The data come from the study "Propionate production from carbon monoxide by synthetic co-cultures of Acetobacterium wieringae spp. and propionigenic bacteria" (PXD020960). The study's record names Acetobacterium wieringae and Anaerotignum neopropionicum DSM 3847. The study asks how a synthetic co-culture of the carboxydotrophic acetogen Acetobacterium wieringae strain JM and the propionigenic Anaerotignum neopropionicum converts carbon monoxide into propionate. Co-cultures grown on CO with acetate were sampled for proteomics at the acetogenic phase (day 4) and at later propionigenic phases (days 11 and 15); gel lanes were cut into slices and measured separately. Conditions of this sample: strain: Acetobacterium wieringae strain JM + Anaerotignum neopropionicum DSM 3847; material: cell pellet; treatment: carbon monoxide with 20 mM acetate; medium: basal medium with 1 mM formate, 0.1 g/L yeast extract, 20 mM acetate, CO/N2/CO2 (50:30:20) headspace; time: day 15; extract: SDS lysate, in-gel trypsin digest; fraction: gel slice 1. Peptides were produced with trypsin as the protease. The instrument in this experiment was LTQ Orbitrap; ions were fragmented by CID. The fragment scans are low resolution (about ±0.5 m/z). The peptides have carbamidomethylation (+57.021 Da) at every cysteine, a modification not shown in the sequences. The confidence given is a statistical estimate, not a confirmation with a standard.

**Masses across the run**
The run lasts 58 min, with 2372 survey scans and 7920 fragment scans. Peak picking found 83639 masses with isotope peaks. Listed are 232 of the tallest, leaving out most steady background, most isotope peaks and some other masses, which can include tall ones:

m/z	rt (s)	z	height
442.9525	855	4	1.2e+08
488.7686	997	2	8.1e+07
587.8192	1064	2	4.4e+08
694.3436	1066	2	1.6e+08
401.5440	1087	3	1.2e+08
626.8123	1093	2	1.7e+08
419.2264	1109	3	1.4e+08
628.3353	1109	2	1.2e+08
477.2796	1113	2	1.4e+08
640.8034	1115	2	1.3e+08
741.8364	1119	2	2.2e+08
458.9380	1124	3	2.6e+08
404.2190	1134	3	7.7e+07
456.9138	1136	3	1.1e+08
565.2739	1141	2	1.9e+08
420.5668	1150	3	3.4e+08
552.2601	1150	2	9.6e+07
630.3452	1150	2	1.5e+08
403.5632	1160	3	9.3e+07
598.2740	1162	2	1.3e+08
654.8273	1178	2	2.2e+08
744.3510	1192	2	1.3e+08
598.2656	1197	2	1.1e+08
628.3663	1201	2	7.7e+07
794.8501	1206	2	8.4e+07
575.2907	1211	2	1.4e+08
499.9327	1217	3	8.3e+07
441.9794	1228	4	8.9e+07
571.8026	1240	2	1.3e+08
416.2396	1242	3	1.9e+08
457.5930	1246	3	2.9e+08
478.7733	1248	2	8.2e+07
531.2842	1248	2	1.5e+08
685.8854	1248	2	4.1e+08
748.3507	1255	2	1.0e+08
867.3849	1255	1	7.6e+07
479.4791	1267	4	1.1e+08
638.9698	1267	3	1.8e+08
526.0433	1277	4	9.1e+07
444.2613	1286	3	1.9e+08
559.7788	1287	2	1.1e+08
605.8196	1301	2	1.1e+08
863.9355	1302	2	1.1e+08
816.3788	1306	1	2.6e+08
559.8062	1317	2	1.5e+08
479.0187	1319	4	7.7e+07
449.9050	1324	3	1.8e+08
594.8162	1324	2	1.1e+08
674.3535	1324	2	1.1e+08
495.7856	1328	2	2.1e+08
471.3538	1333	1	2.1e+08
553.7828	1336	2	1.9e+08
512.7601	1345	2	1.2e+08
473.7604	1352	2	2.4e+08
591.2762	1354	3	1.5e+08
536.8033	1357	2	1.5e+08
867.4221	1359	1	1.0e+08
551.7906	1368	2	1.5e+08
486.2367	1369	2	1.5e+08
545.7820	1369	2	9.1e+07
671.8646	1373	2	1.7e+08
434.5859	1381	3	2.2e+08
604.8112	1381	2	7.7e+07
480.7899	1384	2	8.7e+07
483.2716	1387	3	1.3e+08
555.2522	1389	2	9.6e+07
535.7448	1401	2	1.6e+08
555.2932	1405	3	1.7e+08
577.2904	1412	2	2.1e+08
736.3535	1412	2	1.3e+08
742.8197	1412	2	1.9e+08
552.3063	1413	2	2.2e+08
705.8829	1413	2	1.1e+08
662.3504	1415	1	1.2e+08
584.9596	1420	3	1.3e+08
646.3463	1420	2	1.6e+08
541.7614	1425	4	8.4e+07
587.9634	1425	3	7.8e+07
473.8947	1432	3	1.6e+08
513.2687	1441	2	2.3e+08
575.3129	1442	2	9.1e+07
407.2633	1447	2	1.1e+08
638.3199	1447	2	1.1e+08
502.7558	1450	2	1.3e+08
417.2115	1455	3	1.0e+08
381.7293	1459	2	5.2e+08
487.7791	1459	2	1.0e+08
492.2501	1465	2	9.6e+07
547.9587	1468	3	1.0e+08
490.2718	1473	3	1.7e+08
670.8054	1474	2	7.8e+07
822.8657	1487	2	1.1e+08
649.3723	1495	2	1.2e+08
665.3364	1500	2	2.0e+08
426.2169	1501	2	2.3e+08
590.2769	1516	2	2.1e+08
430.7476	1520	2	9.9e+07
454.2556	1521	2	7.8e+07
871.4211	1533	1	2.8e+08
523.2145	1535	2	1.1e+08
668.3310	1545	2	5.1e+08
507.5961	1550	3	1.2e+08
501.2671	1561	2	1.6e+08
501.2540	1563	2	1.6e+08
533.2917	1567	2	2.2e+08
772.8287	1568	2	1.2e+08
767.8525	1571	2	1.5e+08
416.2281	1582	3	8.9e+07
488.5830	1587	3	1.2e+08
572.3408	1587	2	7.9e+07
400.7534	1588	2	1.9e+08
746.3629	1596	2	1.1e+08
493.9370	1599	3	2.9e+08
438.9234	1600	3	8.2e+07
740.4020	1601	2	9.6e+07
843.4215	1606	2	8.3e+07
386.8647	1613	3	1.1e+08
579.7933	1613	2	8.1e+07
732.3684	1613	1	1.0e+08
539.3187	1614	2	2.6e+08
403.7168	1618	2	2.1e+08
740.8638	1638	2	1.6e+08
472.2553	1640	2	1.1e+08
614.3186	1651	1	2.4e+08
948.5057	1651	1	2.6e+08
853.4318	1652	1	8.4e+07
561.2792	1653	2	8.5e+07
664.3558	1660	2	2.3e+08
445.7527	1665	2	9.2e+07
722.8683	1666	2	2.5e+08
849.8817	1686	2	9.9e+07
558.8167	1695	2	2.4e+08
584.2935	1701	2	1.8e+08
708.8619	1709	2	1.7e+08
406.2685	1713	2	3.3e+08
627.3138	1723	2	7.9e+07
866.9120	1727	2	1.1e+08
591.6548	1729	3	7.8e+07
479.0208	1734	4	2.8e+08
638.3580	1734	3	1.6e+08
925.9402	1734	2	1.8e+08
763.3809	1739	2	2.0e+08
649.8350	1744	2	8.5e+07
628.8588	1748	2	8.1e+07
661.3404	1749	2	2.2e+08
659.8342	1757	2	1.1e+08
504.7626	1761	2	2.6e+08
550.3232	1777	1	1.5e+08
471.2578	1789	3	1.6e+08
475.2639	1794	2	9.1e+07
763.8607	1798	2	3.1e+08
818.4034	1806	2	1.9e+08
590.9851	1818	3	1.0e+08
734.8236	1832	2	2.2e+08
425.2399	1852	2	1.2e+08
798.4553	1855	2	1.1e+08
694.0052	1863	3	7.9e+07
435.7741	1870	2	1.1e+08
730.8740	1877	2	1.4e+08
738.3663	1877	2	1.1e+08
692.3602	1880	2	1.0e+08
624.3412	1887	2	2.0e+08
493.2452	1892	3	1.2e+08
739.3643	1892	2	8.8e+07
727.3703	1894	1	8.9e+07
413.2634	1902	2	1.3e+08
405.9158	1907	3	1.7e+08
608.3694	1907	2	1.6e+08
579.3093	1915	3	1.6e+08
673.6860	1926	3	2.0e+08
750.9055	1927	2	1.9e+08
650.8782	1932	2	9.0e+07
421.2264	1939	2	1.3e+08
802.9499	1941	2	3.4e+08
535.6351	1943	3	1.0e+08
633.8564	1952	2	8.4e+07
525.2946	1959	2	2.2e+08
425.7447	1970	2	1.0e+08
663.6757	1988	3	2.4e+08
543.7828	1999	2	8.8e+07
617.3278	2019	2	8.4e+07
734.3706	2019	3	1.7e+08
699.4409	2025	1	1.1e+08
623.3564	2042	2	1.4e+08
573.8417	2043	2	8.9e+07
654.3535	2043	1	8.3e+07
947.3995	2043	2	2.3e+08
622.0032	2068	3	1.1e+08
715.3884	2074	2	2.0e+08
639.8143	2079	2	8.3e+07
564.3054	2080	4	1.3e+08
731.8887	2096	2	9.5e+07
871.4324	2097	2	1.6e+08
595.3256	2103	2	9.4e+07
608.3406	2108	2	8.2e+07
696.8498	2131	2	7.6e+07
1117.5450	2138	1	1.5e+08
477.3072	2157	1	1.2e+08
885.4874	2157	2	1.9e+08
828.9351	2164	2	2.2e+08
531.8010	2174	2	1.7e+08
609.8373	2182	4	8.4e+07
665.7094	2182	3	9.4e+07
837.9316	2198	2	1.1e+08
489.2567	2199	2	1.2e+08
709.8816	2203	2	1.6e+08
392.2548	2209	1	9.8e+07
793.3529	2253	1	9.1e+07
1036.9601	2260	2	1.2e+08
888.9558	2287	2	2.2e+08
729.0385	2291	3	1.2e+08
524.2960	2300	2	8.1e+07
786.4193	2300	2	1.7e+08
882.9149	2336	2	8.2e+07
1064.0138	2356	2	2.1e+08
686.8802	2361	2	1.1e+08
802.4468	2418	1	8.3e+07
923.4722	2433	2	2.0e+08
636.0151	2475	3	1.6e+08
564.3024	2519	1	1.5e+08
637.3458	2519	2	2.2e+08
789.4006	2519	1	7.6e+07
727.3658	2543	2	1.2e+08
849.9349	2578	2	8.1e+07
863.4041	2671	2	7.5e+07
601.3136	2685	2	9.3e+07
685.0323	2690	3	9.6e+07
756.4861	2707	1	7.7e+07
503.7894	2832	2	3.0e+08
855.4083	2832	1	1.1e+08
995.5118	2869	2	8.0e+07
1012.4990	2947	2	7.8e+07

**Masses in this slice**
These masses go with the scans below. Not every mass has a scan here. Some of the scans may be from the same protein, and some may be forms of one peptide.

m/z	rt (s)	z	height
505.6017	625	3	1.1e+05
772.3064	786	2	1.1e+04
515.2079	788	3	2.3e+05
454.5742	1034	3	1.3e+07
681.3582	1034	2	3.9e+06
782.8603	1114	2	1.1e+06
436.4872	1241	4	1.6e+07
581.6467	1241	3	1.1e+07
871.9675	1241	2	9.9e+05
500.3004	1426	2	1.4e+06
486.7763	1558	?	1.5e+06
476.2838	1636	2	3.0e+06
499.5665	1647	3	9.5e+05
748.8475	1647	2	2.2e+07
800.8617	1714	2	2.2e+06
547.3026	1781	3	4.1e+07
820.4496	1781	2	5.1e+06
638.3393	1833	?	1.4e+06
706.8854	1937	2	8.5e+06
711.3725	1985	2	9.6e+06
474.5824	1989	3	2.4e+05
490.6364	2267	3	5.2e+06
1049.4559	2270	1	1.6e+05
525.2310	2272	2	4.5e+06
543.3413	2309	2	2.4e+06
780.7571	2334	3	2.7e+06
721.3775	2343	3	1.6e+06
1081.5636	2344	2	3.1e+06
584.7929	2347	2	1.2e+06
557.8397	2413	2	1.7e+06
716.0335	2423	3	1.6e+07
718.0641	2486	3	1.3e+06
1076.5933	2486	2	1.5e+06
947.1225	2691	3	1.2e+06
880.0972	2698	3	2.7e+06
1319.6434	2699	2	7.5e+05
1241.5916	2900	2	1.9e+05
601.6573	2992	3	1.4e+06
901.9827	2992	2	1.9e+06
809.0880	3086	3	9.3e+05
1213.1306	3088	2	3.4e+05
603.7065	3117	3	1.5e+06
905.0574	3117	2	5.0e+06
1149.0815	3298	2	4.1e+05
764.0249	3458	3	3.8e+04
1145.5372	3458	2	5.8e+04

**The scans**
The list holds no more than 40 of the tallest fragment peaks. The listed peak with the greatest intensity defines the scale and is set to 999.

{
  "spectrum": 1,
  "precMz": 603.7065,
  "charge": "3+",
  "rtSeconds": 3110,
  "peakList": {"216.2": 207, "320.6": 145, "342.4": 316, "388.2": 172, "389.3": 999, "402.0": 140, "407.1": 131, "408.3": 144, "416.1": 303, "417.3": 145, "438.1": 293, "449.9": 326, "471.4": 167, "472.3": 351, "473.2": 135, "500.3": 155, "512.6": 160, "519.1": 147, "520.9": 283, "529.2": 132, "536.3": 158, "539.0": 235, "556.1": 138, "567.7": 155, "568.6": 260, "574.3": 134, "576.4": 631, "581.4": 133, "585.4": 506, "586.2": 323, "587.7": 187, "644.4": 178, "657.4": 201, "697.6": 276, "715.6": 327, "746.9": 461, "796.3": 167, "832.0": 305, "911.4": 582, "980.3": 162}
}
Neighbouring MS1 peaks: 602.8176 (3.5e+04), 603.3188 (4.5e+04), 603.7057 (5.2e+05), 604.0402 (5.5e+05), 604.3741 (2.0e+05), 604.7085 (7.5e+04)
Peptide candidates:
  ILGFVNAPVLQQLVVAK: high
Protein: Aminotransferase (aspC, A0A136WFX4, Anaerotignum neopropionicum)
Explained peaks:
b8^2+	407.1
y4	416.1
y8^2+	449.9
y5	529.2
b6	644.4
y6	657.4
b13^2+	697.6
b7	715.6
b14^2+	746.9
b15^2+	796.3
b16^2+	832.0
b9	911.4

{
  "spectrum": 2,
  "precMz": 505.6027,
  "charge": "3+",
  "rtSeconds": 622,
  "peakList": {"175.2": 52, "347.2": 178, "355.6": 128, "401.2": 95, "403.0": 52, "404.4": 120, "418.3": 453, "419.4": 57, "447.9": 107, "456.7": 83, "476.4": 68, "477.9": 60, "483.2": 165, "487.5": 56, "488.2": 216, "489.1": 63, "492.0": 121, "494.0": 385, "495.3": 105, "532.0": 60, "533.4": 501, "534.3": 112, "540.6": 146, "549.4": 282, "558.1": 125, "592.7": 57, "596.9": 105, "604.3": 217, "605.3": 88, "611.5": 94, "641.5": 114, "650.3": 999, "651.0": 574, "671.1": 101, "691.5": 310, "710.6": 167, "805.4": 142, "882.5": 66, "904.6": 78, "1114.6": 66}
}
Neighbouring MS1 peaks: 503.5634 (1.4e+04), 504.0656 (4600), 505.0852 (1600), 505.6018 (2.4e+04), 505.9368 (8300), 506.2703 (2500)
Peptide candidates:
  SKGKPIVNSADAGDR: very high
Protein: Carbon monoxide dehydrogenase (FXB42_03310, A0A5D0WWA0, Acetobacterium wieringae)
Explained peaks:
y1	175.2
y3	347.2
b7^2+	355.6
y4-NH3 or b4	401.2
y4	418.3
y4 13C	419.4
b9^2+	456.7
b10^2+	492.0
y5	533.4
y5 13C	534.3
b11-H2O^2+	540.6
b11^2+	549.4
y11^2+	558.1
y6	604.3
y6 13C	605.3
b6	611.5
y13-H2O^2+	641.5
y13^2+	650.3
b14^2+	671.1
y7	691.5
b7	710.6
y8	805.4
y9	904.6
y11	1114.6

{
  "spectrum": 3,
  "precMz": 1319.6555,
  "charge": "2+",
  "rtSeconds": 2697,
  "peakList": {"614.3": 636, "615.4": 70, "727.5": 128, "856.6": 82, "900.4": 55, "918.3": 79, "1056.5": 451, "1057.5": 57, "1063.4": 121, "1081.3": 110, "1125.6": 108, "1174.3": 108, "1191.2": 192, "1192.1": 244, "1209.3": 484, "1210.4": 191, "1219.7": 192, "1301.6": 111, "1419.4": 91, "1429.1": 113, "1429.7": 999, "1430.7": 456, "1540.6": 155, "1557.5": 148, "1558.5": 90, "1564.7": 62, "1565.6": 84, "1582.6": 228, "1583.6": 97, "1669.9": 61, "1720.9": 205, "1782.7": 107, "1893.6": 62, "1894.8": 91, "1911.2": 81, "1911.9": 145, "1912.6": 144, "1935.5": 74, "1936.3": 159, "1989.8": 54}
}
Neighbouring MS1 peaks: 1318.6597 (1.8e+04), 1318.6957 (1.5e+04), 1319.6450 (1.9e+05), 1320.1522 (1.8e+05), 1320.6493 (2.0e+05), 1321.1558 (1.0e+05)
Peptide candidates:
  LCDQGESQYQPLYSLELPIEQK: high
Protein: Formate--tetrahydrofolate ligase (fhs_3, A0A1F2PFH9, Acetobacterium wieringae)
Explained peaks:
y5	614.3
y5 13C	615.4
y6	727.5
y7	856.6
b8-H2O	900.4
b8	918.3
y9	1056.5
y9 13C	1057.5
b9-H2O	1063.4
b9	1081.3
y19^2+	1125.6
y20-H2O^2+	1174.3
b10	1209.3
b10 13C	1210.4
y10	1219.7
b12	1419.4
y12	1429.7
y12 13C	1430.7
y13	1557.5
y13 13C	1558.5
b13-H2O	1564.7
b13-NH3	1565.6
b13	1582.6
b13 13C	1583.6
b14	1669.9
y14	1720.9
b15	1782.7
b16-H2O	1893.6
b16-NH3	1894.8
b16	1911.9

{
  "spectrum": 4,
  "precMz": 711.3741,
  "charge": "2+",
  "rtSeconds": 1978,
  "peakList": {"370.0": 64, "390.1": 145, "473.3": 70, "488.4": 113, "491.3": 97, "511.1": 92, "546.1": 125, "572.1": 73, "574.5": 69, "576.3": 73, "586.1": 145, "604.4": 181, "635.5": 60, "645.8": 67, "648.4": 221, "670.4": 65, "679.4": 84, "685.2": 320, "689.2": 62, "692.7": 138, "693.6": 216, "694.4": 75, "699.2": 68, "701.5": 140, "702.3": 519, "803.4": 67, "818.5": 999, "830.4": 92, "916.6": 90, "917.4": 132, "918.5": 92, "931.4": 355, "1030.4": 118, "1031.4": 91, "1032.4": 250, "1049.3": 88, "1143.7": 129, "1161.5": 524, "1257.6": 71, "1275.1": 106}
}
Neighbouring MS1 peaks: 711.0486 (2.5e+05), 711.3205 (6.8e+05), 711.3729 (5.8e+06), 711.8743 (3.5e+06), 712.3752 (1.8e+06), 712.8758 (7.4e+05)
Peptide candidates:
  LM[Oxidation]ETIVACDIIK: very high
Protein: Carbon monoxide dehydrogenase (FXB42_03310, A0A5D0WWA0, Acetobacterium wieringae)
Explained peaks:
b3	390.1
b4-H2O	473.3
y4	488.4
b4	491.3
a5	576.3
b5-H2O	586.1
b5	604.4
y11-H2O^2+	645.8
y5	648.4
b6-H2O	685.2
p-H2O^2+	702.3
y7	818.5
b8-H2O	916.6
y8	931.4
y9	1032.4
b9	1049.3
y10-H2O	1143.7
y10	1161.5
b11-H2O	1257.6

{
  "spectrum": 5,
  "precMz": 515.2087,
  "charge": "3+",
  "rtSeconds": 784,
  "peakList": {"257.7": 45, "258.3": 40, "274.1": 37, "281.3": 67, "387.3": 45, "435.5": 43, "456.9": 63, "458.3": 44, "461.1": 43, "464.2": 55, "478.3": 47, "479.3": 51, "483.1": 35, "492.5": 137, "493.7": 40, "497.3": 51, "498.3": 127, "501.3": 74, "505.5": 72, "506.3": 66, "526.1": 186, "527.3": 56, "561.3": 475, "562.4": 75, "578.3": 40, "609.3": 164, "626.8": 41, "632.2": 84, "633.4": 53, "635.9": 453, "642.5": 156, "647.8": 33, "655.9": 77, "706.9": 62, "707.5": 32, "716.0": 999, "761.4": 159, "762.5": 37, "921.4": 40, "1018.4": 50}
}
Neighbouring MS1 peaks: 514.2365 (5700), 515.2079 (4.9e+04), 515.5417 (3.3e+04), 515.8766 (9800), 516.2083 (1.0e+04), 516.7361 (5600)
Peptide candidates:
  ICDHPCEAPCER: very high
Protein: NADPH-Fe(3+) oxidoreductase subunit beta (sfrB_3, A0A1F2PFD1, Acetobacterium wieringae)
Explained peaks:
b2	274.1
y4^2+	281.3
b7^2+	456.9
y7^2+	461.1
y3	464.2
b8^2+	492.5
a4	498.3
b4	526.1
y4	561.3
y4 13C	562.4
y9^2+	578.3
y5	632.2
y10^2+	635.9
y11^2+	716.0
y6	761.4
y6 13C	762.5
y7	921.4
y8	1018.4

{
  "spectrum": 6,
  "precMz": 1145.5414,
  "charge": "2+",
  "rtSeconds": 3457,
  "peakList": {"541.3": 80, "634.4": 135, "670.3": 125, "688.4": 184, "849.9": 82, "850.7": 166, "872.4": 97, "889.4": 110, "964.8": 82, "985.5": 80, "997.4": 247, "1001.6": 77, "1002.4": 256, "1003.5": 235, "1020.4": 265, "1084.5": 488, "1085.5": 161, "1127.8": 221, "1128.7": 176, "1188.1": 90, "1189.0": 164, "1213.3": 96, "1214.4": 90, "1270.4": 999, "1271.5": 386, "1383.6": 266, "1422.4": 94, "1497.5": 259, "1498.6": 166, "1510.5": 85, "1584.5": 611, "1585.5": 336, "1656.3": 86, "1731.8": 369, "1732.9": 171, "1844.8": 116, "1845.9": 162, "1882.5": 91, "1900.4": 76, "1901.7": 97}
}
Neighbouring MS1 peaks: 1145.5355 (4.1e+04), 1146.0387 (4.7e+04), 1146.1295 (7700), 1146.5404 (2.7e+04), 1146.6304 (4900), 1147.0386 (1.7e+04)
Peptide candidates:
  TGEGTLFSNIGESFSEMLNEK: high
Protein: Peptidase C39-like domain-containing protein (CLNEO_23440, A0A136WCX2, Anaerotignum neopropionicum)
Explained peaks:
b6-H2O	541.3
y5	634.4
b7-H2O	688.4
b9-H2O	889.4
y8	997.4
y18^2+	1001.6
b10-H2O	1002.4
b10	1020.4
y9	1084.5
y9 13C	1085.5
y10	1213.3
y10 13C	1214.4
y11	1270.4
y11 13C	1271.5
y12	1383.6
b14-H2O	1422.4
y13	1497.5
y13 13C	1498.6
y14	1584.5
y14 13C	1585.5
y15	1731.8
y15 13C	1732.9
y16	1844.8
y16 13C	1845.9

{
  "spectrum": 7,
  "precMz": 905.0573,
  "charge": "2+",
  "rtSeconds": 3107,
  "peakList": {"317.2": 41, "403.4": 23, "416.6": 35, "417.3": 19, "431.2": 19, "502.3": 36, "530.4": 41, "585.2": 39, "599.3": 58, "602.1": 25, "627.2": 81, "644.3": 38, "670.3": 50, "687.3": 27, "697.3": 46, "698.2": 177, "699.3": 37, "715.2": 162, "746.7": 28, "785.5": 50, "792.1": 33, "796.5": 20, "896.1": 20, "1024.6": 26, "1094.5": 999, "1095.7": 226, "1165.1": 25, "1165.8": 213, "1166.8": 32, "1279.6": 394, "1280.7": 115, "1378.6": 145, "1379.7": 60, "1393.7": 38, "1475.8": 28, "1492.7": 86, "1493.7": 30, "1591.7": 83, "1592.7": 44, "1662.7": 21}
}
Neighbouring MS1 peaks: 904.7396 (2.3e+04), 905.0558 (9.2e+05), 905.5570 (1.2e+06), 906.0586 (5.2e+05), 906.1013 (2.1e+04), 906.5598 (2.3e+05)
Peptide candidates:
  ILGFVNAPVLQQLVVAK: very high
Protein: Aminotransferase (aspC, A0A136WFX4, Anaerotignum neopropionicum)
Explained peaks:
y3	317.2
b4	431.2
a5	502.3
b5	530.4
b6-NH3	627.2
b6	644.3
a7	687.3
b7-H2O	697.3
b7-NH3	698.2
b7-NH3 13C	699.3
b7	715.2
y7	785.5
y15^2+	792.1
p-H2O^2+	896.1
b10	1024.6
y10	1094.5
y10 13C	1095.7
y11	1165.8
y11 13C	1166.8
y12	1279.6
y13	1378.6
y13 13C	1379.7
b13	1393.7
b14-NH3	1475.8
b14	1492.7
b14 13C	1493.7
b15	1591.7
b15 13C	1592.7
b16	1662.7

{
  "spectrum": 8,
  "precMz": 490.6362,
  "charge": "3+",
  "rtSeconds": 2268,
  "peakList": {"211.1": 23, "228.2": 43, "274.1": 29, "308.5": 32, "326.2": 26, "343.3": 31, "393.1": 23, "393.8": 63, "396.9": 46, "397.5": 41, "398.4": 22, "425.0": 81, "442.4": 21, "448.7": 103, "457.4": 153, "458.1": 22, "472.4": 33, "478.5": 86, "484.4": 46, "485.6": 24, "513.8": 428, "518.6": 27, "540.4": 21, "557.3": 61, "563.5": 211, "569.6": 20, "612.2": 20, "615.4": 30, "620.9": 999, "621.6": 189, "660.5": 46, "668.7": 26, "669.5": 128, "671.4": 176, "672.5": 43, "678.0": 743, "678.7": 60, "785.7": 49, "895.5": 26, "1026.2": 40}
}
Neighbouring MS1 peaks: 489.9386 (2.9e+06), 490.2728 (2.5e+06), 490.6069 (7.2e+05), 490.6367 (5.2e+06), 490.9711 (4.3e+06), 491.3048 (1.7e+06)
Peptide candidates:
  LKSPMAITARLIR: very low
Protein: 4Fe-4S binding protein (hydA, A0A1F2PKK7, Acetobacterium wieringae), if the peptide is right
Explained peaks:
b9^2+ or y8^2+	457.4
y9-H2O^2+	513.8

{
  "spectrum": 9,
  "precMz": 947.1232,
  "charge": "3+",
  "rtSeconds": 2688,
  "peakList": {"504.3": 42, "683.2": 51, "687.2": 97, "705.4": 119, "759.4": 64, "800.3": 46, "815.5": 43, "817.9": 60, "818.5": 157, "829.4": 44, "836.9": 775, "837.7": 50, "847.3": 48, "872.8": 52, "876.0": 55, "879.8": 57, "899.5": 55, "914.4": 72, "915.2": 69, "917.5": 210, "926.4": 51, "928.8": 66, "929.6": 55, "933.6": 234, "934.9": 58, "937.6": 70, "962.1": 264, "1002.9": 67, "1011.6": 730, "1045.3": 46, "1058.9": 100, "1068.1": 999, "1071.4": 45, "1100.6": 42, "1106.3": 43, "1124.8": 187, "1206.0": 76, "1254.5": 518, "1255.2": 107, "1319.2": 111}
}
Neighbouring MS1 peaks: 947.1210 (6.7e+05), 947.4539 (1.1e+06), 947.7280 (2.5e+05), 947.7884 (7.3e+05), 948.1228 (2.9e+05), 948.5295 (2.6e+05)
Peptide candidates:
  SDEPYIIVGDGESLWTEEISDKQTK: very high
Protein: Peptidase C39-like domain-containing protein (CLNEO_23440, A0A136WCX2, Anaerotignum neopropionicum)
Explained peaks:
y4	504.3
y11^2+	683.2
b6-H2O	687.2
b6	705.4
b7	818.5
y22^3+	836.9
y15^2+	876.0
b8-H2O	899.5
b8	917.5
y16^2+	933.6
b17-H2O^2+	937.6
y17^2+	962.1
y18^2+	1011.6
y20^2+	1124.8
y22^2+	1254.5
y23^2+	1319.2

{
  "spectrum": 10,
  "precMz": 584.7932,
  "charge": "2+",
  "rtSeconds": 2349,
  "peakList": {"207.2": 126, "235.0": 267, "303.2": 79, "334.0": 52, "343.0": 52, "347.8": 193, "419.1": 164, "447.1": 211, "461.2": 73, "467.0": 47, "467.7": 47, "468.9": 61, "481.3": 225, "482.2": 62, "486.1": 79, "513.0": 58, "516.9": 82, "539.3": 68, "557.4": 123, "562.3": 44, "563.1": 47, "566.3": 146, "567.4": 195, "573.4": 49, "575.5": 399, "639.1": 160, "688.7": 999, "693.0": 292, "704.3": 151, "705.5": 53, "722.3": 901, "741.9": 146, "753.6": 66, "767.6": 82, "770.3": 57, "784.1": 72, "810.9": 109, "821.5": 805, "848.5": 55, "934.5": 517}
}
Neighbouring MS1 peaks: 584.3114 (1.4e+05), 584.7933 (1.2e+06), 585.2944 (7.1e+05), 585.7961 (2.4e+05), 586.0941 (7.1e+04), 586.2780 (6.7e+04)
Peptide candidates:
  YAIVFNGHTF: very high
Protein: Peptidase C39-like domain-containing protein (CLNEO_23440, A0A136WCX2, Anaerotignum neopropionicum)
Explained peaks:
a2	207.2
b2	235.0
a4	419.1
b4	447.1
y4	461.2
y8^2+	467.7
y5-H2O	557.4
a5	566.3
y6-H2O	704.3
y6-H2O 13C	705.5
y6	722.3
y7	821.5
y8	934.5

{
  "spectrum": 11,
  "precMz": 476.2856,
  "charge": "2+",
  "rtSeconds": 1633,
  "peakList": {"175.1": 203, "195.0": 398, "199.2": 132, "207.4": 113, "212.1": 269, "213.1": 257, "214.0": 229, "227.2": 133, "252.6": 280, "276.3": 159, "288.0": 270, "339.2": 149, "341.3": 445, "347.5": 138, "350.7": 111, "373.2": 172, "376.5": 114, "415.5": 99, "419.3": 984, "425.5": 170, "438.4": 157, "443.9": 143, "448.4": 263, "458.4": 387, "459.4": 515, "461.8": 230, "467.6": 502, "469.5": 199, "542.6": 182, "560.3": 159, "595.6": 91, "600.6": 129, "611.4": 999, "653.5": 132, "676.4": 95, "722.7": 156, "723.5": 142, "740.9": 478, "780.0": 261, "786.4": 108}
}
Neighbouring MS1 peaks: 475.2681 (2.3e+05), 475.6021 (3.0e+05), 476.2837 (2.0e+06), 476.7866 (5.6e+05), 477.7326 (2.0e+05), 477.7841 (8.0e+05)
Peptide candidates:
  NPEPILLR: very high
Protein: Carbon monoxide dehydrogenase (FXB42_03310, A0A5D0WWA0, Acetobacterium wieringae)
Explained peaks:
y1	175.1
b2-NH3	195.0
b2	212.1
y2	288.0
b3	341.3
y7^2+	419.3
b4	438.4
p-H2O^2+	467.6
y5	611.4

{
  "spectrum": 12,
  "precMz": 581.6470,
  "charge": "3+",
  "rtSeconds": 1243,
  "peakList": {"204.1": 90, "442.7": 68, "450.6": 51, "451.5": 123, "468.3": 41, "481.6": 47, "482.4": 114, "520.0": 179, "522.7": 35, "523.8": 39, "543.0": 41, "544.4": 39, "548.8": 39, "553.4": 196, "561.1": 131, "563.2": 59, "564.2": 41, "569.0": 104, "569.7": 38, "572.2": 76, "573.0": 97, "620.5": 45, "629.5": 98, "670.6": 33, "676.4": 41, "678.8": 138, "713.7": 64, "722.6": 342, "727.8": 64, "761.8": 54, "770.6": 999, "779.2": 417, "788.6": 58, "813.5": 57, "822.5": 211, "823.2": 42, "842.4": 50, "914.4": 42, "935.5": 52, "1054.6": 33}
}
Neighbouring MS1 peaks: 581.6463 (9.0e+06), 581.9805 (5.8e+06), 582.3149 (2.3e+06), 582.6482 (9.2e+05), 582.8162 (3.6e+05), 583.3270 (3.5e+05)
Peptide candidates:
  VSLSVLKDNQDKPDGK: very high
Protein: Formate--tetrahydrofolate ligase (fhs_3, A0A1F2PFH9, Acetobacterium wieringae)
Explained peaks:
y2	204.1
y8^2+	451.5
b5-H2O	468.3
y13^3+	482.4
y14^3+	520.0
y5	544.4
y15^3+	548.8
y10^2+	573.0
y11-H2O^2+	620.5
y11^2+	629.5
y12^2+	678.8
y13^2+	722.6
b14^2+	770.6
y14^2+	779.2
y15-H2O^2+	813.5
y15^2+	822.5
b8	842.4

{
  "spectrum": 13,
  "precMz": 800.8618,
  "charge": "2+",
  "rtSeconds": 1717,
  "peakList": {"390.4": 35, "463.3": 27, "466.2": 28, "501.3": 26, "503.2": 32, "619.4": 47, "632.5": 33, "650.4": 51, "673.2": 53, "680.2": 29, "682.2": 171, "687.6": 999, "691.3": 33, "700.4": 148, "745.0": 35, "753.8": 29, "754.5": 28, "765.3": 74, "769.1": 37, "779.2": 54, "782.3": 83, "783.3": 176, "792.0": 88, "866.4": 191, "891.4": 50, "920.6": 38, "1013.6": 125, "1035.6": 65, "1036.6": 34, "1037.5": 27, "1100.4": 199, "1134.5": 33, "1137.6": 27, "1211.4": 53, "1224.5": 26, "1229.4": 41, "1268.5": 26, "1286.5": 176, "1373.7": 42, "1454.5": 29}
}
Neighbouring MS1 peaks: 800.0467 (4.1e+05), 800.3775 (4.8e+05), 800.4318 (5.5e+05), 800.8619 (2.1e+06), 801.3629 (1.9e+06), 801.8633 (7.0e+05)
Peptide candidates:
  SNIGESFSEM[Oxidation]LNEK: very high
Protein: Peptidase C39-like domain-containing protein (CLNEO_23440, A0A136WCX2, Anaerotignum neopropionicum)
Explained peaks:
b5	501.3
y4	503.2
y5	650.4
y12^2+	700.4
y6	779.2
p-H2O^2+	792.0
y7	866.4
y8	1013.6
y9	1100.4
y10	1229.4
y11-H2O	1268.5
y11	1286.5
b13	1454.5

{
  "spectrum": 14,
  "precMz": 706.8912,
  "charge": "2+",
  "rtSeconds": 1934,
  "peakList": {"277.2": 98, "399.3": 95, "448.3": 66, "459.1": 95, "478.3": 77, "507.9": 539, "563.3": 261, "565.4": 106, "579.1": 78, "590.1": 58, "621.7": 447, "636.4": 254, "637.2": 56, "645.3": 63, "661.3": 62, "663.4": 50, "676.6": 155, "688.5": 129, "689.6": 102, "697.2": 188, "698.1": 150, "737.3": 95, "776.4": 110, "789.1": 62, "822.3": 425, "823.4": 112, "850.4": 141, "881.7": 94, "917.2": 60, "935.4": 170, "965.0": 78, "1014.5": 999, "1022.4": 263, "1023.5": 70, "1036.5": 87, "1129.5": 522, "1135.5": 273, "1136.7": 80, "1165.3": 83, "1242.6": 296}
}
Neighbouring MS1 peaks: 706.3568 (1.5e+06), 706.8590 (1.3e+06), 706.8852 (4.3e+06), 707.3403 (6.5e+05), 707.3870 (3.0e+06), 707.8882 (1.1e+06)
Peptide candidates:
  AVIDPQLLDAETK: high
Protein: S-adenosylmethionine synthase (metK, A0A5D0WH48, Acetobacterium wieringae)
Explained peaks:
b4	399.3
y4	448.3
y8^2+	459.1
b5-H2O	478.3
y9^2+	507.9
y5	563.3
y10^2+	565.4
y11^2+	621.7
b7	737.3
b8	850.4
y8	917.2
y9	1014.5
b10	1036.5
y10	1129.5
y11	1242.6

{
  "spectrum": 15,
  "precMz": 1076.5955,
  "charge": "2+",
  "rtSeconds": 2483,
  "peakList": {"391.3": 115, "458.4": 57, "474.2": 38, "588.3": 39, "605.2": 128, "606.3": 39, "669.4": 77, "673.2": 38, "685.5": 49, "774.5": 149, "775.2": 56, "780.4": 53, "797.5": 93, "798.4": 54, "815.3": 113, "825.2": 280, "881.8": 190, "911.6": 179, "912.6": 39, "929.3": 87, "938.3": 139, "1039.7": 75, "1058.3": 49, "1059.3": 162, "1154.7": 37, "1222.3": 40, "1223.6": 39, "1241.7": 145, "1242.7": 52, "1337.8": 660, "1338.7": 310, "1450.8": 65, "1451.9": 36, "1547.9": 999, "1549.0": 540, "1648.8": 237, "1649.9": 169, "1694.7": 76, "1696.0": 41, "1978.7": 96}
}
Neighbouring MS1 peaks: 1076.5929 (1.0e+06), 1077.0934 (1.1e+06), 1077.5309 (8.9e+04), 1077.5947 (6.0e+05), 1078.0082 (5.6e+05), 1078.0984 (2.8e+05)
Peptide candidates:
  NYILTPLPSNQPENIGLIR: very high
Protein: Prephenate dehydrogenase (FXB42_12895, A0A5D0WJ02, Acetobacterium wieringae)
Explained peaks:
b3	391.3
y4	458.4
b5-NH3	588.3
b5	605.2
b5 13C	606.3
y12^2+	669.4
y14^2+	774.5
b7-H2O or y7-NH3	797.5
b7	815.3
y15^2+	825.2
y16^2+	881.8
y8	911.6
y17-H2O^2+	929.3
y17^2+	938.3
y9	1039.7
b11	1241.7
b11 13C	1242.7
y12	1337.8
y14	1547.9
y14 13C	1549.0
y15	1648.8
y15 13C	1649.9
b15	1694.7

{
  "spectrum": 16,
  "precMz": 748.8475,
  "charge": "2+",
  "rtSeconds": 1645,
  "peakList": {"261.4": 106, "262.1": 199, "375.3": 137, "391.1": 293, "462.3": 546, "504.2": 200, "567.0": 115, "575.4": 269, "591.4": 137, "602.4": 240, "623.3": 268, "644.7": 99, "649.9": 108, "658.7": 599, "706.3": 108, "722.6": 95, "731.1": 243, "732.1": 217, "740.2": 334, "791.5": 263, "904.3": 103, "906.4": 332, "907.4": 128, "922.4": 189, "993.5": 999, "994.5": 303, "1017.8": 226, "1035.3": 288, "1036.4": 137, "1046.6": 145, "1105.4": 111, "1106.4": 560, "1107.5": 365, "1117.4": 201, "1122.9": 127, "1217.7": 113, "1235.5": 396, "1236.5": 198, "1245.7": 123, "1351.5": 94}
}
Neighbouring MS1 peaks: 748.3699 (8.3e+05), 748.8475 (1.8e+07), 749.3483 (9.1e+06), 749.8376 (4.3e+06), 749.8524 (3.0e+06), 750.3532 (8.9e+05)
Peptide candidates:
  NFELSDSELSNNK: very high
Protein: Peptidase C39-like domain-containing protein (CLNEO_23440, A0A136WCX2, Anaerotignum neopropionicum)
Explained peaks:
b2	262.1
y3	375.3
b3	391.1
y4	462.3
b4	504.2
y5	575.4
b5	591.4
b6	706.3
p-H2O^2+	740.2
y7	791.5
b8-H2O	904.3
y8	906.4
y8 13C	907.4
b8	922.4
y9	993.5
y9 13C	994.5
b9	1035.3
b9 13C	1036.4
b10-NH3	1105.4
y10	1106.4
y10 13C	1107.5
y11	1235.5

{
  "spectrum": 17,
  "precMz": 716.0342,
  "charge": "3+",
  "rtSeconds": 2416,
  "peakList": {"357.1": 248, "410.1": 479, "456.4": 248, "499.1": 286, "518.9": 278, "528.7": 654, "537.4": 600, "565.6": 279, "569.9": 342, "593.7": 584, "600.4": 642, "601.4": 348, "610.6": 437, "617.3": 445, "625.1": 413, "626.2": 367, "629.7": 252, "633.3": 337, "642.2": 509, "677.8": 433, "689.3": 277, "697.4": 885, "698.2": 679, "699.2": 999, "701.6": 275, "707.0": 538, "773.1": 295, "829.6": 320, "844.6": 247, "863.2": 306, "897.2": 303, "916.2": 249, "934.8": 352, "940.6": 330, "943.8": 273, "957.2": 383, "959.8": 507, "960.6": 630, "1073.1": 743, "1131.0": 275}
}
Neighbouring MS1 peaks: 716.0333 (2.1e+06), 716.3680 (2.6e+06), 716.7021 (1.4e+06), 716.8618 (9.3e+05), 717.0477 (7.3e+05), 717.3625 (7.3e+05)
Peptide candidates:
  ILQENFDNVPIALDTANMK: very low
  LLQENFDNVPIALDTANMK: very low
These differ only by I and L, which have the same mass.
Protein: Carbon monoxide dehydrogenase (FXB42_03310, A0A5D0WWA0, Acetobacterium wieringae), if the peptide is right
Explained peaks, taking the likeliest candidate:
y10^2+ or b9^2+	537.4
b11-H2O^2+	633.3
b11^2+	642.2
b12^2+	677.8
y13^2+	701.6
y8	863.2
b17^2+	934.8
y17^2+	960.6

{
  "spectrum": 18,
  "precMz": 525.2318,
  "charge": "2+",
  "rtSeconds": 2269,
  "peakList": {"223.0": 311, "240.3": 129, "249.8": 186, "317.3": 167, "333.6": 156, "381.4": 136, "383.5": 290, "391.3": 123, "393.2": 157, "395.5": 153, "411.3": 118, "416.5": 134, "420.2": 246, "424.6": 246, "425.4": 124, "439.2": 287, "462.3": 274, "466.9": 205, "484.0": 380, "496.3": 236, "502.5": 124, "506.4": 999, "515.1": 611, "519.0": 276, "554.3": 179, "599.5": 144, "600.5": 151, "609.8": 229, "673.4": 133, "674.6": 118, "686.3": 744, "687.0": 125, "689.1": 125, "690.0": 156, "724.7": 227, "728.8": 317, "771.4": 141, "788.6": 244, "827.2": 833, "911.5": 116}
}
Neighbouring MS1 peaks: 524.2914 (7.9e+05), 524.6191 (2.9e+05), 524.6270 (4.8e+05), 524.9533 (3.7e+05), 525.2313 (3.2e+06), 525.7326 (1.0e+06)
Peptide candidates:
  GHMIDLCGF: very high
Protein: Peptidase C39-like domain-containing protein (CLNEO_23440, A0A136WCX2, Anaerotignum neopropionicum)
Explained peaks:
y2	223.0
b4	439.2
y4	496.3
b5	554.3
b7	827.2

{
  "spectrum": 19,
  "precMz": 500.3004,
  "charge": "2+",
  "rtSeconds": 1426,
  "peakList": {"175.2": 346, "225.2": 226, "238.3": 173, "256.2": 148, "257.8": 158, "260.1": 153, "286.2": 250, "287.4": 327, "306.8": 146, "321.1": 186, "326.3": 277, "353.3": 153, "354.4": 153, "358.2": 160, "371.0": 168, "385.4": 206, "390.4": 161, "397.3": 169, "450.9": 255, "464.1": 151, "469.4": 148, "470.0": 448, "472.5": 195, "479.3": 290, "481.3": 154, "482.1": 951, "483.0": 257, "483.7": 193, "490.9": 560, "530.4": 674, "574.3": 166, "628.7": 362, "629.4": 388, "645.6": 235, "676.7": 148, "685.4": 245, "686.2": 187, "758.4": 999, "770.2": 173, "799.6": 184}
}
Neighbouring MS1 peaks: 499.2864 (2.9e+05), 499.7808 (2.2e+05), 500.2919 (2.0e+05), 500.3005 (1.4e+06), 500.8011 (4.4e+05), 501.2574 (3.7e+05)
Peptide candidates:
  VTGLVGNIAR: very high
Protein: HAMP domain-containing protein (FXB42_14295, A0A5D0WIP1, Acetobacterium wieringae)
Explained peaks:
y1	175.2
b4-H2O	353.3
y9^2+	450.9
p-H2O^2+	490.9
y5	530.4
y6	629.4
y8	799.6

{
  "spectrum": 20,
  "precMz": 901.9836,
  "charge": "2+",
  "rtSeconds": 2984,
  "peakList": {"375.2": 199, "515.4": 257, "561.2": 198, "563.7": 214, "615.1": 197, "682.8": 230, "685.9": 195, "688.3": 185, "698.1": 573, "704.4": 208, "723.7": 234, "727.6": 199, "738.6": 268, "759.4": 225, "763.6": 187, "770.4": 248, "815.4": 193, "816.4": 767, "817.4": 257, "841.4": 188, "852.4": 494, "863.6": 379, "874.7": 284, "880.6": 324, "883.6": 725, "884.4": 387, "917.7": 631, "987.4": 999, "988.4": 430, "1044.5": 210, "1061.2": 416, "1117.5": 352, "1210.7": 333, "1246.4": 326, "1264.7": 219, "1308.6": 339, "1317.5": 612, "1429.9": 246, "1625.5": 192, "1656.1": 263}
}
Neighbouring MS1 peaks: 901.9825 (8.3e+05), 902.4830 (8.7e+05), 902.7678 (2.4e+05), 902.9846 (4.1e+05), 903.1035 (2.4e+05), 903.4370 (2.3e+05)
Peptide candidates:
  AVTADDLEATGAMALLLK: very high
Protein: Formate--tetrahydrofolate ligase (fhs_3, A0A1F2PFH9, Acetobacterium wieringae)
Explained peaks:
y6	688.3
y7	759.4
b8	815.4
y8	816.4
y8 13C	817.4
b10	987.4
y10	988.4
b11	1044.5
y11	1117.5
b13	1246.4
b14	1317.5

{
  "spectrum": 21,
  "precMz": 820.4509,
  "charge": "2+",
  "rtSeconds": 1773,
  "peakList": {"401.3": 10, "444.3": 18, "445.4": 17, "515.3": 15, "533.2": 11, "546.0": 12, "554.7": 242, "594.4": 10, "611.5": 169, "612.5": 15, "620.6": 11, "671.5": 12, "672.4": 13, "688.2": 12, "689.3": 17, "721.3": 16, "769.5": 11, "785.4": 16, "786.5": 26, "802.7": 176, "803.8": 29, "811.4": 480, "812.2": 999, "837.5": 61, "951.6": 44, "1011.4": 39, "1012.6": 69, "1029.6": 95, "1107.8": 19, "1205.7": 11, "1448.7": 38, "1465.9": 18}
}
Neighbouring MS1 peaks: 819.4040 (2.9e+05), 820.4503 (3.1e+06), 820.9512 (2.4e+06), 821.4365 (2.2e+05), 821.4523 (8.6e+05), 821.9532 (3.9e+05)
Peptide candidates:
  QAFADRNPEPILLR: very high
Protein: Carbon monoxide dehydrogenase (FXB42_03310, A0A5D0WWA0, Acetobacterium wieringae)
Explained peaks:
b5-H2O	515.3
y9^2+	554.7
y5	611.5
y5 13C	612.5
b6-NH3	672.4
b7-NH3	786.5
p-H2O^2+	811.4
y7	837.5
y8	951.6
b9-H2O	1011.4
b9-NH3	1012.6
b9	1029.6
b13	1465.9

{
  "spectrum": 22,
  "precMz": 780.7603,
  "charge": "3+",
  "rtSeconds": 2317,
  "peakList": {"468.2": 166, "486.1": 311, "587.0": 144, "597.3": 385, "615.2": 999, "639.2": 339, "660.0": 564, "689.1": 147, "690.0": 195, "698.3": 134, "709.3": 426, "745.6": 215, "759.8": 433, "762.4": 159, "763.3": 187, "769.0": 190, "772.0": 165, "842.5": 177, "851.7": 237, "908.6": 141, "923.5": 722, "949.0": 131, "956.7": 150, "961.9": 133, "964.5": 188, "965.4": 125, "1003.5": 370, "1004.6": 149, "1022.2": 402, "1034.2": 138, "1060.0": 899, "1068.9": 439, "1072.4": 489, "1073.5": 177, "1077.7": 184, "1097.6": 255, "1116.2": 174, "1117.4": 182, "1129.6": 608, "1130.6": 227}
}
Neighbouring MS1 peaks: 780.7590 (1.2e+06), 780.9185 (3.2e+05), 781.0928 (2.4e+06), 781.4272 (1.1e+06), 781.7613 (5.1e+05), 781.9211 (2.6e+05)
Peptide candidates:
  AIIINNPNNPTGVVYDVQTLGK: high
Protein: Aminotransferase (aspC, A0A136WFX4, Anaerotignum neopropionicum)
Explained peaks:
b6	639.2
b13^2+	660.0
y13^2+	689.1
b14^2+	709.3
y16-H2O^2+	842.5
y16^2+	851.7
y17^2+	908.6
y8	923.5
b18^2+	961.9
b9	964.5
b19-H2O^2+	1003.5
y19^2+ or y9	1022.2
b20-H2O^2+	1060.0
b20^2+	1068.9
b21^2+	1097.6

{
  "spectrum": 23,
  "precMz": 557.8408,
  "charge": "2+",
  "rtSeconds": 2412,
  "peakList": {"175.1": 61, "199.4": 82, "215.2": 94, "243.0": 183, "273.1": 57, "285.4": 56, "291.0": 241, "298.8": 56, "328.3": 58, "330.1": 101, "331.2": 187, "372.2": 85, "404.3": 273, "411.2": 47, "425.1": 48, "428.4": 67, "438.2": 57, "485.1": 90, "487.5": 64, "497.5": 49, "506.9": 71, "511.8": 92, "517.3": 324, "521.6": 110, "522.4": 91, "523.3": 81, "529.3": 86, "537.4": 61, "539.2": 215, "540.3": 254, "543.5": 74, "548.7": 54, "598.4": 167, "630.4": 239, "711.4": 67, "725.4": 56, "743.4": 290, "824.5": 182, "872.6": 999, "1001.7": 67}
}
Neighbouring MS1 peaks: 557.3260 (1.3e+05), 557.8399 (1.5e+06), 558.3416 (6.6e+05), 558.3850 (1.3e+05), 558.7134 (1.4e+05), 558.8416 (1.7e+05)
Peptide candidates:
  LEELLLLGSK: very high
Protein: Adenylosuccinate lyase (purB, A0A136WCZ1, Anaerotignum neopropionicum)
Explained peaks:
a2	215.2
b2	243.0
y3-H2O	273.1
b3	372.2
y4	404.3
y5	517.3
b5	598.4
y6	630.4
b6	711.4
y7-H2O	725.4
y7	743.4
b7	824.5
y8	872.6
y9	1001.7

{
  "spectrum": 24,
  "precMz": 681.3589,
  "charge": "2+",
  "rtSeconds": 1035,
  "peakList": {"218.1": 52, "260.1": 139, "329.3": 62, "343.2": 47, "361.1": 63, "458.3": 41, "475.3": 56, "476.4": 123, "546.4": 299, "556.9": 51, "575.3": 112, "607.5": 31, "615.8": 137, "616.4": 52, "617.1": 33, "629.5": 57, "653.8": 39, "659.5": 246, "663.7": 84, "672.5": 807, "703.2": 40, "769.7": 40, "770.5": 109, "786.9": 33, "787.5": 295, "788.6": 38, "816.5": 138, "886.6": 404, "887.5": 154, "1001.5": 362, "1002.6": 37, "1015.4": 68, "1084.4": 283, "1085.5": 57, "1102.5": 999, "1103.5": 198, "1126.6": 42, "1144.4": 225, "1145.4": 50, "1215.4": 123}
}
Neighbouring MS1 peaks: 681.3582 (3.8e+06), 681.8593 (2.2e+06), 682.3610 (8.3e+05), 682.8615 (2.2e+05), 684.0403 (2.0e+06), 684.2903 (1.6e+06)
Peptide candidates:
  MKTDVQIAQEAK: very high
Protein: Formate--tetrahydrofolate ligase (fhs_3, A0A1F2PFH9, Acetobacterium wieringae)
Explained peaks:
y2	218.1
b2	260.1
y3-H2O	329.3
b3-H2O	343.2
b3	361.1
y4	475.3
b4	476.4
y5	546.4
b5	575.3
y11^2+	615.8
y6	659.5
p-H2O^2+	672.5
b6	703.2
y7-NH3	770.5
y7	787.5
y7 13C	788.6
b7	816.5
y8	886.6
y9	1001.5
y9 13C	1002.6
b9	1015.4
y10	1102.5
y10 13C	1103.5
b10-H2O	1126.6
b10	1144.4
b10 13C	1145.4
b11	1215.4

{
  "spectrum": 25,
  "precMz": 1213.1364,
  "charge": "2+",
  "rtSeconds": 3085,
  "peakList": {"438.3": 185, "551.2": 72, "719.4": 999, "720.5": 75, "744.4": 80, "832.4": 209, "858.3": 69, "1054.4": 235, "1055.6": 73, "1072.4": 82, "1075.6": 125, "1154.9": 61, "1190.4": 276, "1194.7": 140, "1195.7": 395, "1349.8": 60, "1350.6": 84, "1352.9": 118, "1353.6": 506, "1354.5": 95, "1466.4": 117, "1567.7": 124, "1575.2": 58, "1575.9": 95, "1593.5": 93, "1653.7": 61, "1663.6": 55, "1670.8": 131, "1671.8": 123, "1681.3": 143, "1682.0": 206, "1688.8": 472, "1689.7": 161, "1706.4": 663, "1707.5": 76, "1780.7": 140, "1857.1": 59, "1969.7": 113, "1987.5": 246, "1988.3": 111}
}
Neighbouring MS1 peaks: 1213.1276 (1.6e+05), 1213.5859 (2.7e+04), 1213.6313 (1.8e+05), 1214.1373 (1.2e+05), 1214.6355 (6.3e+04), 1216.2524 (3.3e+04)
Peptide candidates:
  LTTSEIVNTIYDNELPAIAGYK: very high
Protein: Peptidase C39-like domain-containing protein (CLNEO_23440, A0A136WCX2, Anaerotignum neopropionicum)
Explained peaks:
y4	438.3
y5	551.2
y7	719.4
y7 13C	720.5
b7	744.4
y8	832.4
b8	858.3
b10-H2O	1054.4
b10	1072.4
y10	1075.6
y11	1190.4
b12	1350.6
y12	1353.6
y12 13C	1354.5
y14	1567.7
b14	1593.5
y15-H2O	1663.6
y15	1682.0
b15-H2O	1688.8
y16	1780.7
b17-H2O	1857.1

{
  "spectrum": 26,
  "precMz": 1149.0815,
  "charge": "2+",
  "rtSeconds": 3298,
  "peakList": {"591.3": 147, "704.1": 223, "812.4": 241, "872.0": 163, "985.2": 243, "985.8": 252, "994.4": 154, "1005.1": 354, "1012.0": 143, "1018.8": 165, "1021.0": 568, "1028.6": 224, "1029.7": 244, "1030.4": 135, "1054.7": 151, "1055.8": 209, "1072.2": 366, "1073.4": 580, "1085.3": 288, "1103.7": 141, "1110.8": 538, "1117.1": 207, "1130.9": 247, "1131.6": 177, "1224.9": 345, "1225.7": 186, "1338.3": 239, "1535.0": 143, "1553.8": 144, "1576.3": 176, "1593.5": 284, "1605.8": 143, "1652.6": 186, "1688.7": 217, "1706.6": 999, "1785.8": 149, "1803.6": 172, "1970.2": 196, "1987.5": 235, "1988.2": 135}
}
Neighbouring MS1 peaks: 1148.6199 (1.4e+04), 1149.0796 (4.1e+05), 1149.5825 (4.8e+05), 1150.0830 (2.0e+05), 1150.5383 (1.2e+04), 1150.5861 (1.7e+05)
Against scan 25, this peptide measures about 128.11 Da lighter. Recurring here: scan 25's b10 and b14. Moved by the same mass: that scan's y7 to 591.3 (y6 here), y8 to 704.1 (y7 here), y16 to 1652.6 (y15 here).
Peptide candidates:
  LTTSEIVNTIYDNELPAIAGY: high
Protein: Peptidase C39-like domain-containing protein (CLNEO_23440, A0A136WCX2, Anaerotignum neopropionicum)
Explained peaks:
y6	591.3
y7	704.1
b10	1072.2
y12	1338.3
b14	1593.5
y15	1652.6
b15-H2O	1688.7
b15	1706.6
b16-H2O	1785.8
b16	1803.6
b18	1987.5

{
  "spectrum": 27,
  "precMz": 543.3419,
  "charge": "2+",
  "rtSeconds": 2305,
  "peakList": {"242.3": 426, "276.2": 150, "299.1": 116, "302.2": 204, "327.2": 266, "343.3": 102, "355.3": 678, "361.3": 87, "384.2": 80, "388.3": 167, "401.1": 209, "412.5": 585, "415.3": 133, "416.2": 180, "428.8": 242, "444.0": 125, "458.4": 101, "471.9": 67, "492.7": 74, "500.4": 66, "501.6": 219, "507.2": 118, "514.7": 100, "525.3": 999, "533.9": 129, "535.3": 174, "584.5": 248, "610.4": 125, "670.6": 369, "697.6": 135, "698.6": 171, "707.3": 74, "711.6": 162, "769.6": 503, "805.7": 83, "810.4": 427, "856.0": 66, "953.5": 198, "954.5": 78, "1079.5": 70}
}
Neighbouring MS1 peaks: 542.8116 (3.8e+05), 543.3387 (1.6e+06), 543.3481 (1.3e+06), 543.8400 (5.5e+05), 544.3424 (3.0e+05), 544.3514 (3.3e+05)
Peptide candidates:
  FKVPVVVALN: very high
Protein: Formate--tetrahydrofolate ligase (fhs_3, A0A1F2PFH9, Acetobacterium wieringae)
Explained peaks:
b2	276.2
y3-H2O	299.1
y4	416.2
b6	670.6
y7	711.6
b7	769.6
y8	810.4
b9	953.5
b9 13C	954.5

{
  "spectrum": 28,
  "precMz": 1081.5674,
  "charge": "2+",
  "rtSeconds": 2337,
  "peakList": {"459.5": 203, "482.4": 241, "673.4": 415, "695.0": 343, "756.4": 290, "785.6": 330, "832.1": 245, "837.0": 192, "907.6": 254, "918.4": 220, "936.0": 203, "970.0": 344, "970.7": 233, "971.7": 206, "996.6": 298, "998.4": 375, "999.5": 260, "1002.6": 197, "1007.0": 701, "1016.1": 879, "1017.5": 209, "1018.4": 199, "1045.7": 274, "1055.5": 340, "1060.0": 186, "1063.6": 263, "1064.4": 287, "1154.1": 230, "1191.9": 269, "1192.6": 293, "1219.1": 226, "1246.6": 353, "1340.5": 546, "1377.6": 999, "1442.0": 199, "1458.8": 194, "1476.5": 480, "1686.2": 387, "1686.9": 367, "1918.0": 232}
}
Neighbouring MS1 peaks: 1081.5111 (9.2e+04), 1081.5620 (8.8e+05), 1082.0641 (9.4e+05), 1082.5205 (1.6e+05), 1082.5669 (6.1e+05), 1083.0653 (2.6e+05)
Peptide candidates:
  LSKFPIVGQPTGDTCASASIL: high
Protein: Peptidase C39-like domain-containing protein (CLNEO_23440, A0A136WCX2, Anaerotignum neopropionicum)
Explained peaks:
b7	785.6
b16^2+	837.0
b9	970.7
b20^2+ or y20-H2O^2+	1016.1
y12	1192.6
b13	1340.5
y14	1377.6
b14	1442.0
y15-H2O	1458.8
y15	1476.5
y17	1686.9
b19	1918.0

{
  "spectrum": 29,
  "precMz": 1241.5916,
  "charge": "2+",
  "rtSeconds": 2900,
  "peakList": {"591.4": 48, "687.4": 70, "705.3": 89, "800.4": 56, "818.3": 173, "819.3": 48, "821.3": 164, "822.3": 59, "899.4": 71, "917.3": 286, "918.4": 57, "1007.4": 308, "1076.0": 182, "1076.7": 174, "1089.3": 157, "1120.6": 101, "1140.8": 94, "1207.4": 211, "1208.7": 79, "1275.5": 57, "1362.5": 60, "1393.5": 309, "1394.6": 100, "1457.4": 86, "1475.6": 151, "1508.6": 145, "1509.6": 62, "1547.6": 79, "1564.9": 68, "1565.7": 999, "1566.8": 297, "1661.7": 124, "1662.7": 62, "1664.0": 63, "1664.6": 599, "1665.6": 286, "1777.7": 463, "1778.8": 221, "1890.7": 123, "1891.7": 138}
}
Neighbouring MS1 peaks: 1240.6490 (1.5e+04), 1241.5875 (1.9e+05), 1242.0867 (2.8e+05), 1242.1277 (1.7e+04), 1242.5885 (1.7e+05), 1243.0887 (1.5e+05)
Against scan 9, the neutral mass is about 357.18 Da lighter. Recurring here: scan 9's b6, b7 and b8. Moved by the same mass, divided by the ion's charge: that scan's y22^2+ to 1076.0 (y19^2+ here), y23^2+ to 1140.8 (y20^2+ here).
Peptide candidates:
  SDEPYIIVGDGESLWTEEISDK: high
Protein: Peptidase C39-like domain-containing protein (CLNEO_23440, A0A136WCX2, Anaerotignum neopropionicum)
Explained peaks:
y5	591.4
b6	705.3
b7-H2O	800.4
b7	818.3
b7 13C	819.3
y7	821.3
y7 13C	822.3
b8-H2O	899.4
b8	917.3
b8 13C	918.4
y8	1007.4
y19^2+	1076.0
b10	1089.3
y9	1120.6
y20^2+	1140.8
y10	1207.4
b12	1275.5
b13	1362.5
y12	1393.5
y12 13C	1394.6
b14-H2O	1457.4
b14	1475.6
y13	1508.6
y13 13C	1509.6
y14-H2O	1547.6
y14	1565.7
y14 13C	1566.8
b15	1661.7
b15 13C	1662.7
y15	1664.6
y15 13C	1665.6
y16	1777.7
y16 13C	1778.8
y17	1890.7

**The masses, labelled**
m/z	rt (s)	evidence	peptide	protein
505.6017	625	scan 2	SKGKPIVNSADAGDR	Carbon monoxide dehydrogenase (A0A5D0WWA0)
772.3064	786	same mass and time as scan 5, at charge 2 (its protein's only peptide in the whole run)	ICDHPCEAPCER	NADPH-Fe(3+) oxidoreductase subunit beta (A0A1F2PFD1) (rests on one peptide)
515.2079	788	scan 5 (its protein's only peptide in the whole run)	ICDHPCEAPCER	NADPH-Fe(3+) oxidoreductase subunit beta (A0A1F2PFD1) (rests on one peptide)
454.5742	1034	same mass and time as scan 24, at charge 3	MKTDVQIAQEAK	Formate--tetrahydrofolate ligase (A0A1F2PFH9)
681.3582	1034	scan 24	MKTDVQIAQEAK	Formate--tetrahydrofolate ligase (A0A1F2PFH9)
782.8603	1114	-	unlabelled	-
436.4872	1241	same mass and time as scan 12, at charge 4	VSLSVLKDNQDKPDGK	Formate--tetrahydrofolate ligase (A0A1F2PFH9)
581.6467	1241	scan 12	VSLSVLKDNQDKPDGK	Formate--tetrahydrofolate ligase (A0A1F2PFH9)
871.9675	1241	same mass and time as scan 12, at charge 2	VSLSVLKDNQDKPDGK	Formate--tetrahydrofolate ligase (A0A1F2PFH9)
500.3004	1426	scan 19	VTGLVGNIAR	HAMP domain-containing protein (A0A5D0WIP1)
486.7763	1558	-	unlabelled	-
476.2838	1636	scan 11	NPEPILLR	Carbon monoxide dehydrogenase (A0A5D0WWA0)
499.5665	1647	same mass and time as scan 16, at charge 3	NFELSDSELSNNK	Peptidase C39-like domain-containing protein (A0A136WCX2)
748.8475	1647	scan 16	NFELSDSELSNNK	Peptidase C39-like domain-containing protein (A0A136WCX2)
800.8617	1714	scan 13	SNIGESFSEM[Oxidation]LNEK	Peptidase C39-like domain-containing protein (A0A136WCX2)
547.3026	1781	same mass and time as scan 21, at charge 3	QAFADRNPEPILLR	Carbon monoxide dehydrogenase (A0A5D0WWA0)
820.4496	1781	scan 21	QAFADRNPEPILLR	Carbon monoxide dehydrogenase (A0A5D0WWA0)
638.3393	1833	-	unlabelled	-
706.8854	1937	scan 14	AVIDPQLLDAETK	metK
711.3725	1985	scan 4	LM[Oxidation]ETIVACDIIK	Carbon monoxide dehydrogenase (A0A5D0WWA0)
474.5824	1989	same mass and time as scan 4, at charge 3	LM[Oxidation]ETIVACDIIK	Carbon monoxide dehydrogenase (A0A5D0WWA0)
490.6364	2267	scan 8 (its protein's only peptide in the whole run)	LKSPMAITARLIR (only a guess)	hydA, if the peptide is right (rests on one peptide)
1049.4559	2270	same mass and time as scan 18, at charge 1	GHMIDLCGF	Peptidase C39-like domain-containing protein (A0A136WCX2)
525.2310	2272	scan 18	GHMIDLCGF	Peptidase C39-like domain-containing protein (A0A136WCX2)
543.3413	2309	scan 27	FKVPVVVALN	Formate--tetrahydrofolate ligase (A0A1F2PFH9)
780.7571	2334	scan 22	AIIINNPNNPTGVVYDVQTLGK	aspC
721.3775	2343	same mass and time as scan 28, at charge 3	LSKFPIVGQPTGDTCASASIL	Peptidase C39-like domain-containing protein (A0A136WCX2)
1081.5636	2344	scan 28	LSKFPIVGQPTGDTCASASIL	Peptidase C39-like domain-containing protein (A0A136WCX2)
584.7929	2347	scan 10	YAIVFNGHTF	Peptidase C39-like domain-containing protein (A0A136WCX2)
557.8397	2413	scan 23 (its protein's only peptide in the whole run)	LEELLLLGSK	purB (rests on one peptide)
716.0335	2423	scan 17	ILQENFDNVPIALDTANMK (only a guess)	Carbon monoxide dehydrogenase (A0A5D0WWA0), if the peptide is right
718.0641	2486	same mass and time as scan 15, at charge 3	NYILTPLPSNQPENIGLIR	Prephenate dehydrogenase (A0A5D0WJ02)
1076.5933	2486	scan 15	NYILTPLPSNQPENIGLIR	Prephenate dehydrogenase (A0A5D0WJ02)
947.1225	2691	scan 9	SDEPYIIVGDGESLWTEEISDKQTK	Peptidase C39-like domain-containing protein (A0A136WCX2)
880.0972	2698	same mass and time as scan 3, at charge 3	LCDQGESQYQPLYSLELPIEQK	Formate--tetrahydrofolate ligase (A0A1F2PFH9)
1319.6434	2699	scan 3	LCDQGESQYQPLYSLELPIEQK	Formate--tetrahydrofolate ligase (A0A1F2PFH9)
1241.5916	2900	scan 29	SDEPYIIVGDGESLWTEEISDK	Peptidase C39-like domain-containing protein (A0A136WCX2)
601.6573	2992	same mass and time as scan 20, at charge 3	AVTADDLEATGAMALLLK	Formate--tetrahydrofolate ligase (A0A1F2PFH9)
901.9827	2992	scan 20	AVTADDLEATGAMALLLK	Formate--tetrahydrofolate ligase (A0A1F2PFH9)
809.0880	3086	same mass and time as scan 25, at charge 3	LTTSEIVNTIYDNELPAIAGYK	Peptidase C39-like domain-containing protein (A0A136WCX2)
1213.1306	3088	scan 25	LTTSEIVNTIYDNELPAIAGYK	Peptidase C39-like domain-containing protein (A0A136WCX2)
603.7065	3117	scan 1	ILGFVNAPVLQQLVVAK	aspC
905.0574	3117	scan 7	ILGFVNAPVLQQLVVAK	aspC
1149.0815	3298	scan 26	LTTSEIVNTIYDNELPAIAGY	Peptidase C39-like domain-containing protein (A0A136WCX2)
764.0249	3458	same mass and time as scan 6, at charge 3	TGEGTLFSNIGESFSEMLNEK	Peptidase C39-like domain-containing protein (A0A136WCX2)
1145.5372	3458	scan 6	TGEGTLFSNIGESFSEMLNEK	Peptidase C39-like domain-containing protein (A0A136WCX2)

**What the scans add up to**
- Scans 1, 7 and 22: 2 peptides of Aminotransferase (aspC, A0A136WFX4, Anaerotignum neopropionicum). These scans cover residues 172-193 and 279-295 of its 395 residues.
- Scans 2, 4, 11 and 21: 4 peptides of Carbon monoxide dehydrogenase (FXB42_03310, A0A5D0WWA0, Acetobacterium wieringae). These scans cover residues 20-33, 96-110 and 238-249 of its 261 residues. Scan 17 may belong here too.
- Scans 3, 12, 20, 24 and 27: 5 peptides of Formate--tetrahydrofolate ligase (fhs_3, A0A1F2PFH9, Acetobacterium wieringae). These scans cover residues 1-12, 40-55, 232-249, 370-379 and 426-447 of its 556 residues.
- Scans 6, 9, 10, 13, 16, 18, 25, 26, 28 and 29: 10 peptides of Peptidase C39-like domain-containing protein (CLNEO_23440, A0A136WCX2, Anaerotignum neopropionicum). These scans cover residues 110-168, 228-248, 308-329, 334-342 and 371-380 of its 389 residues.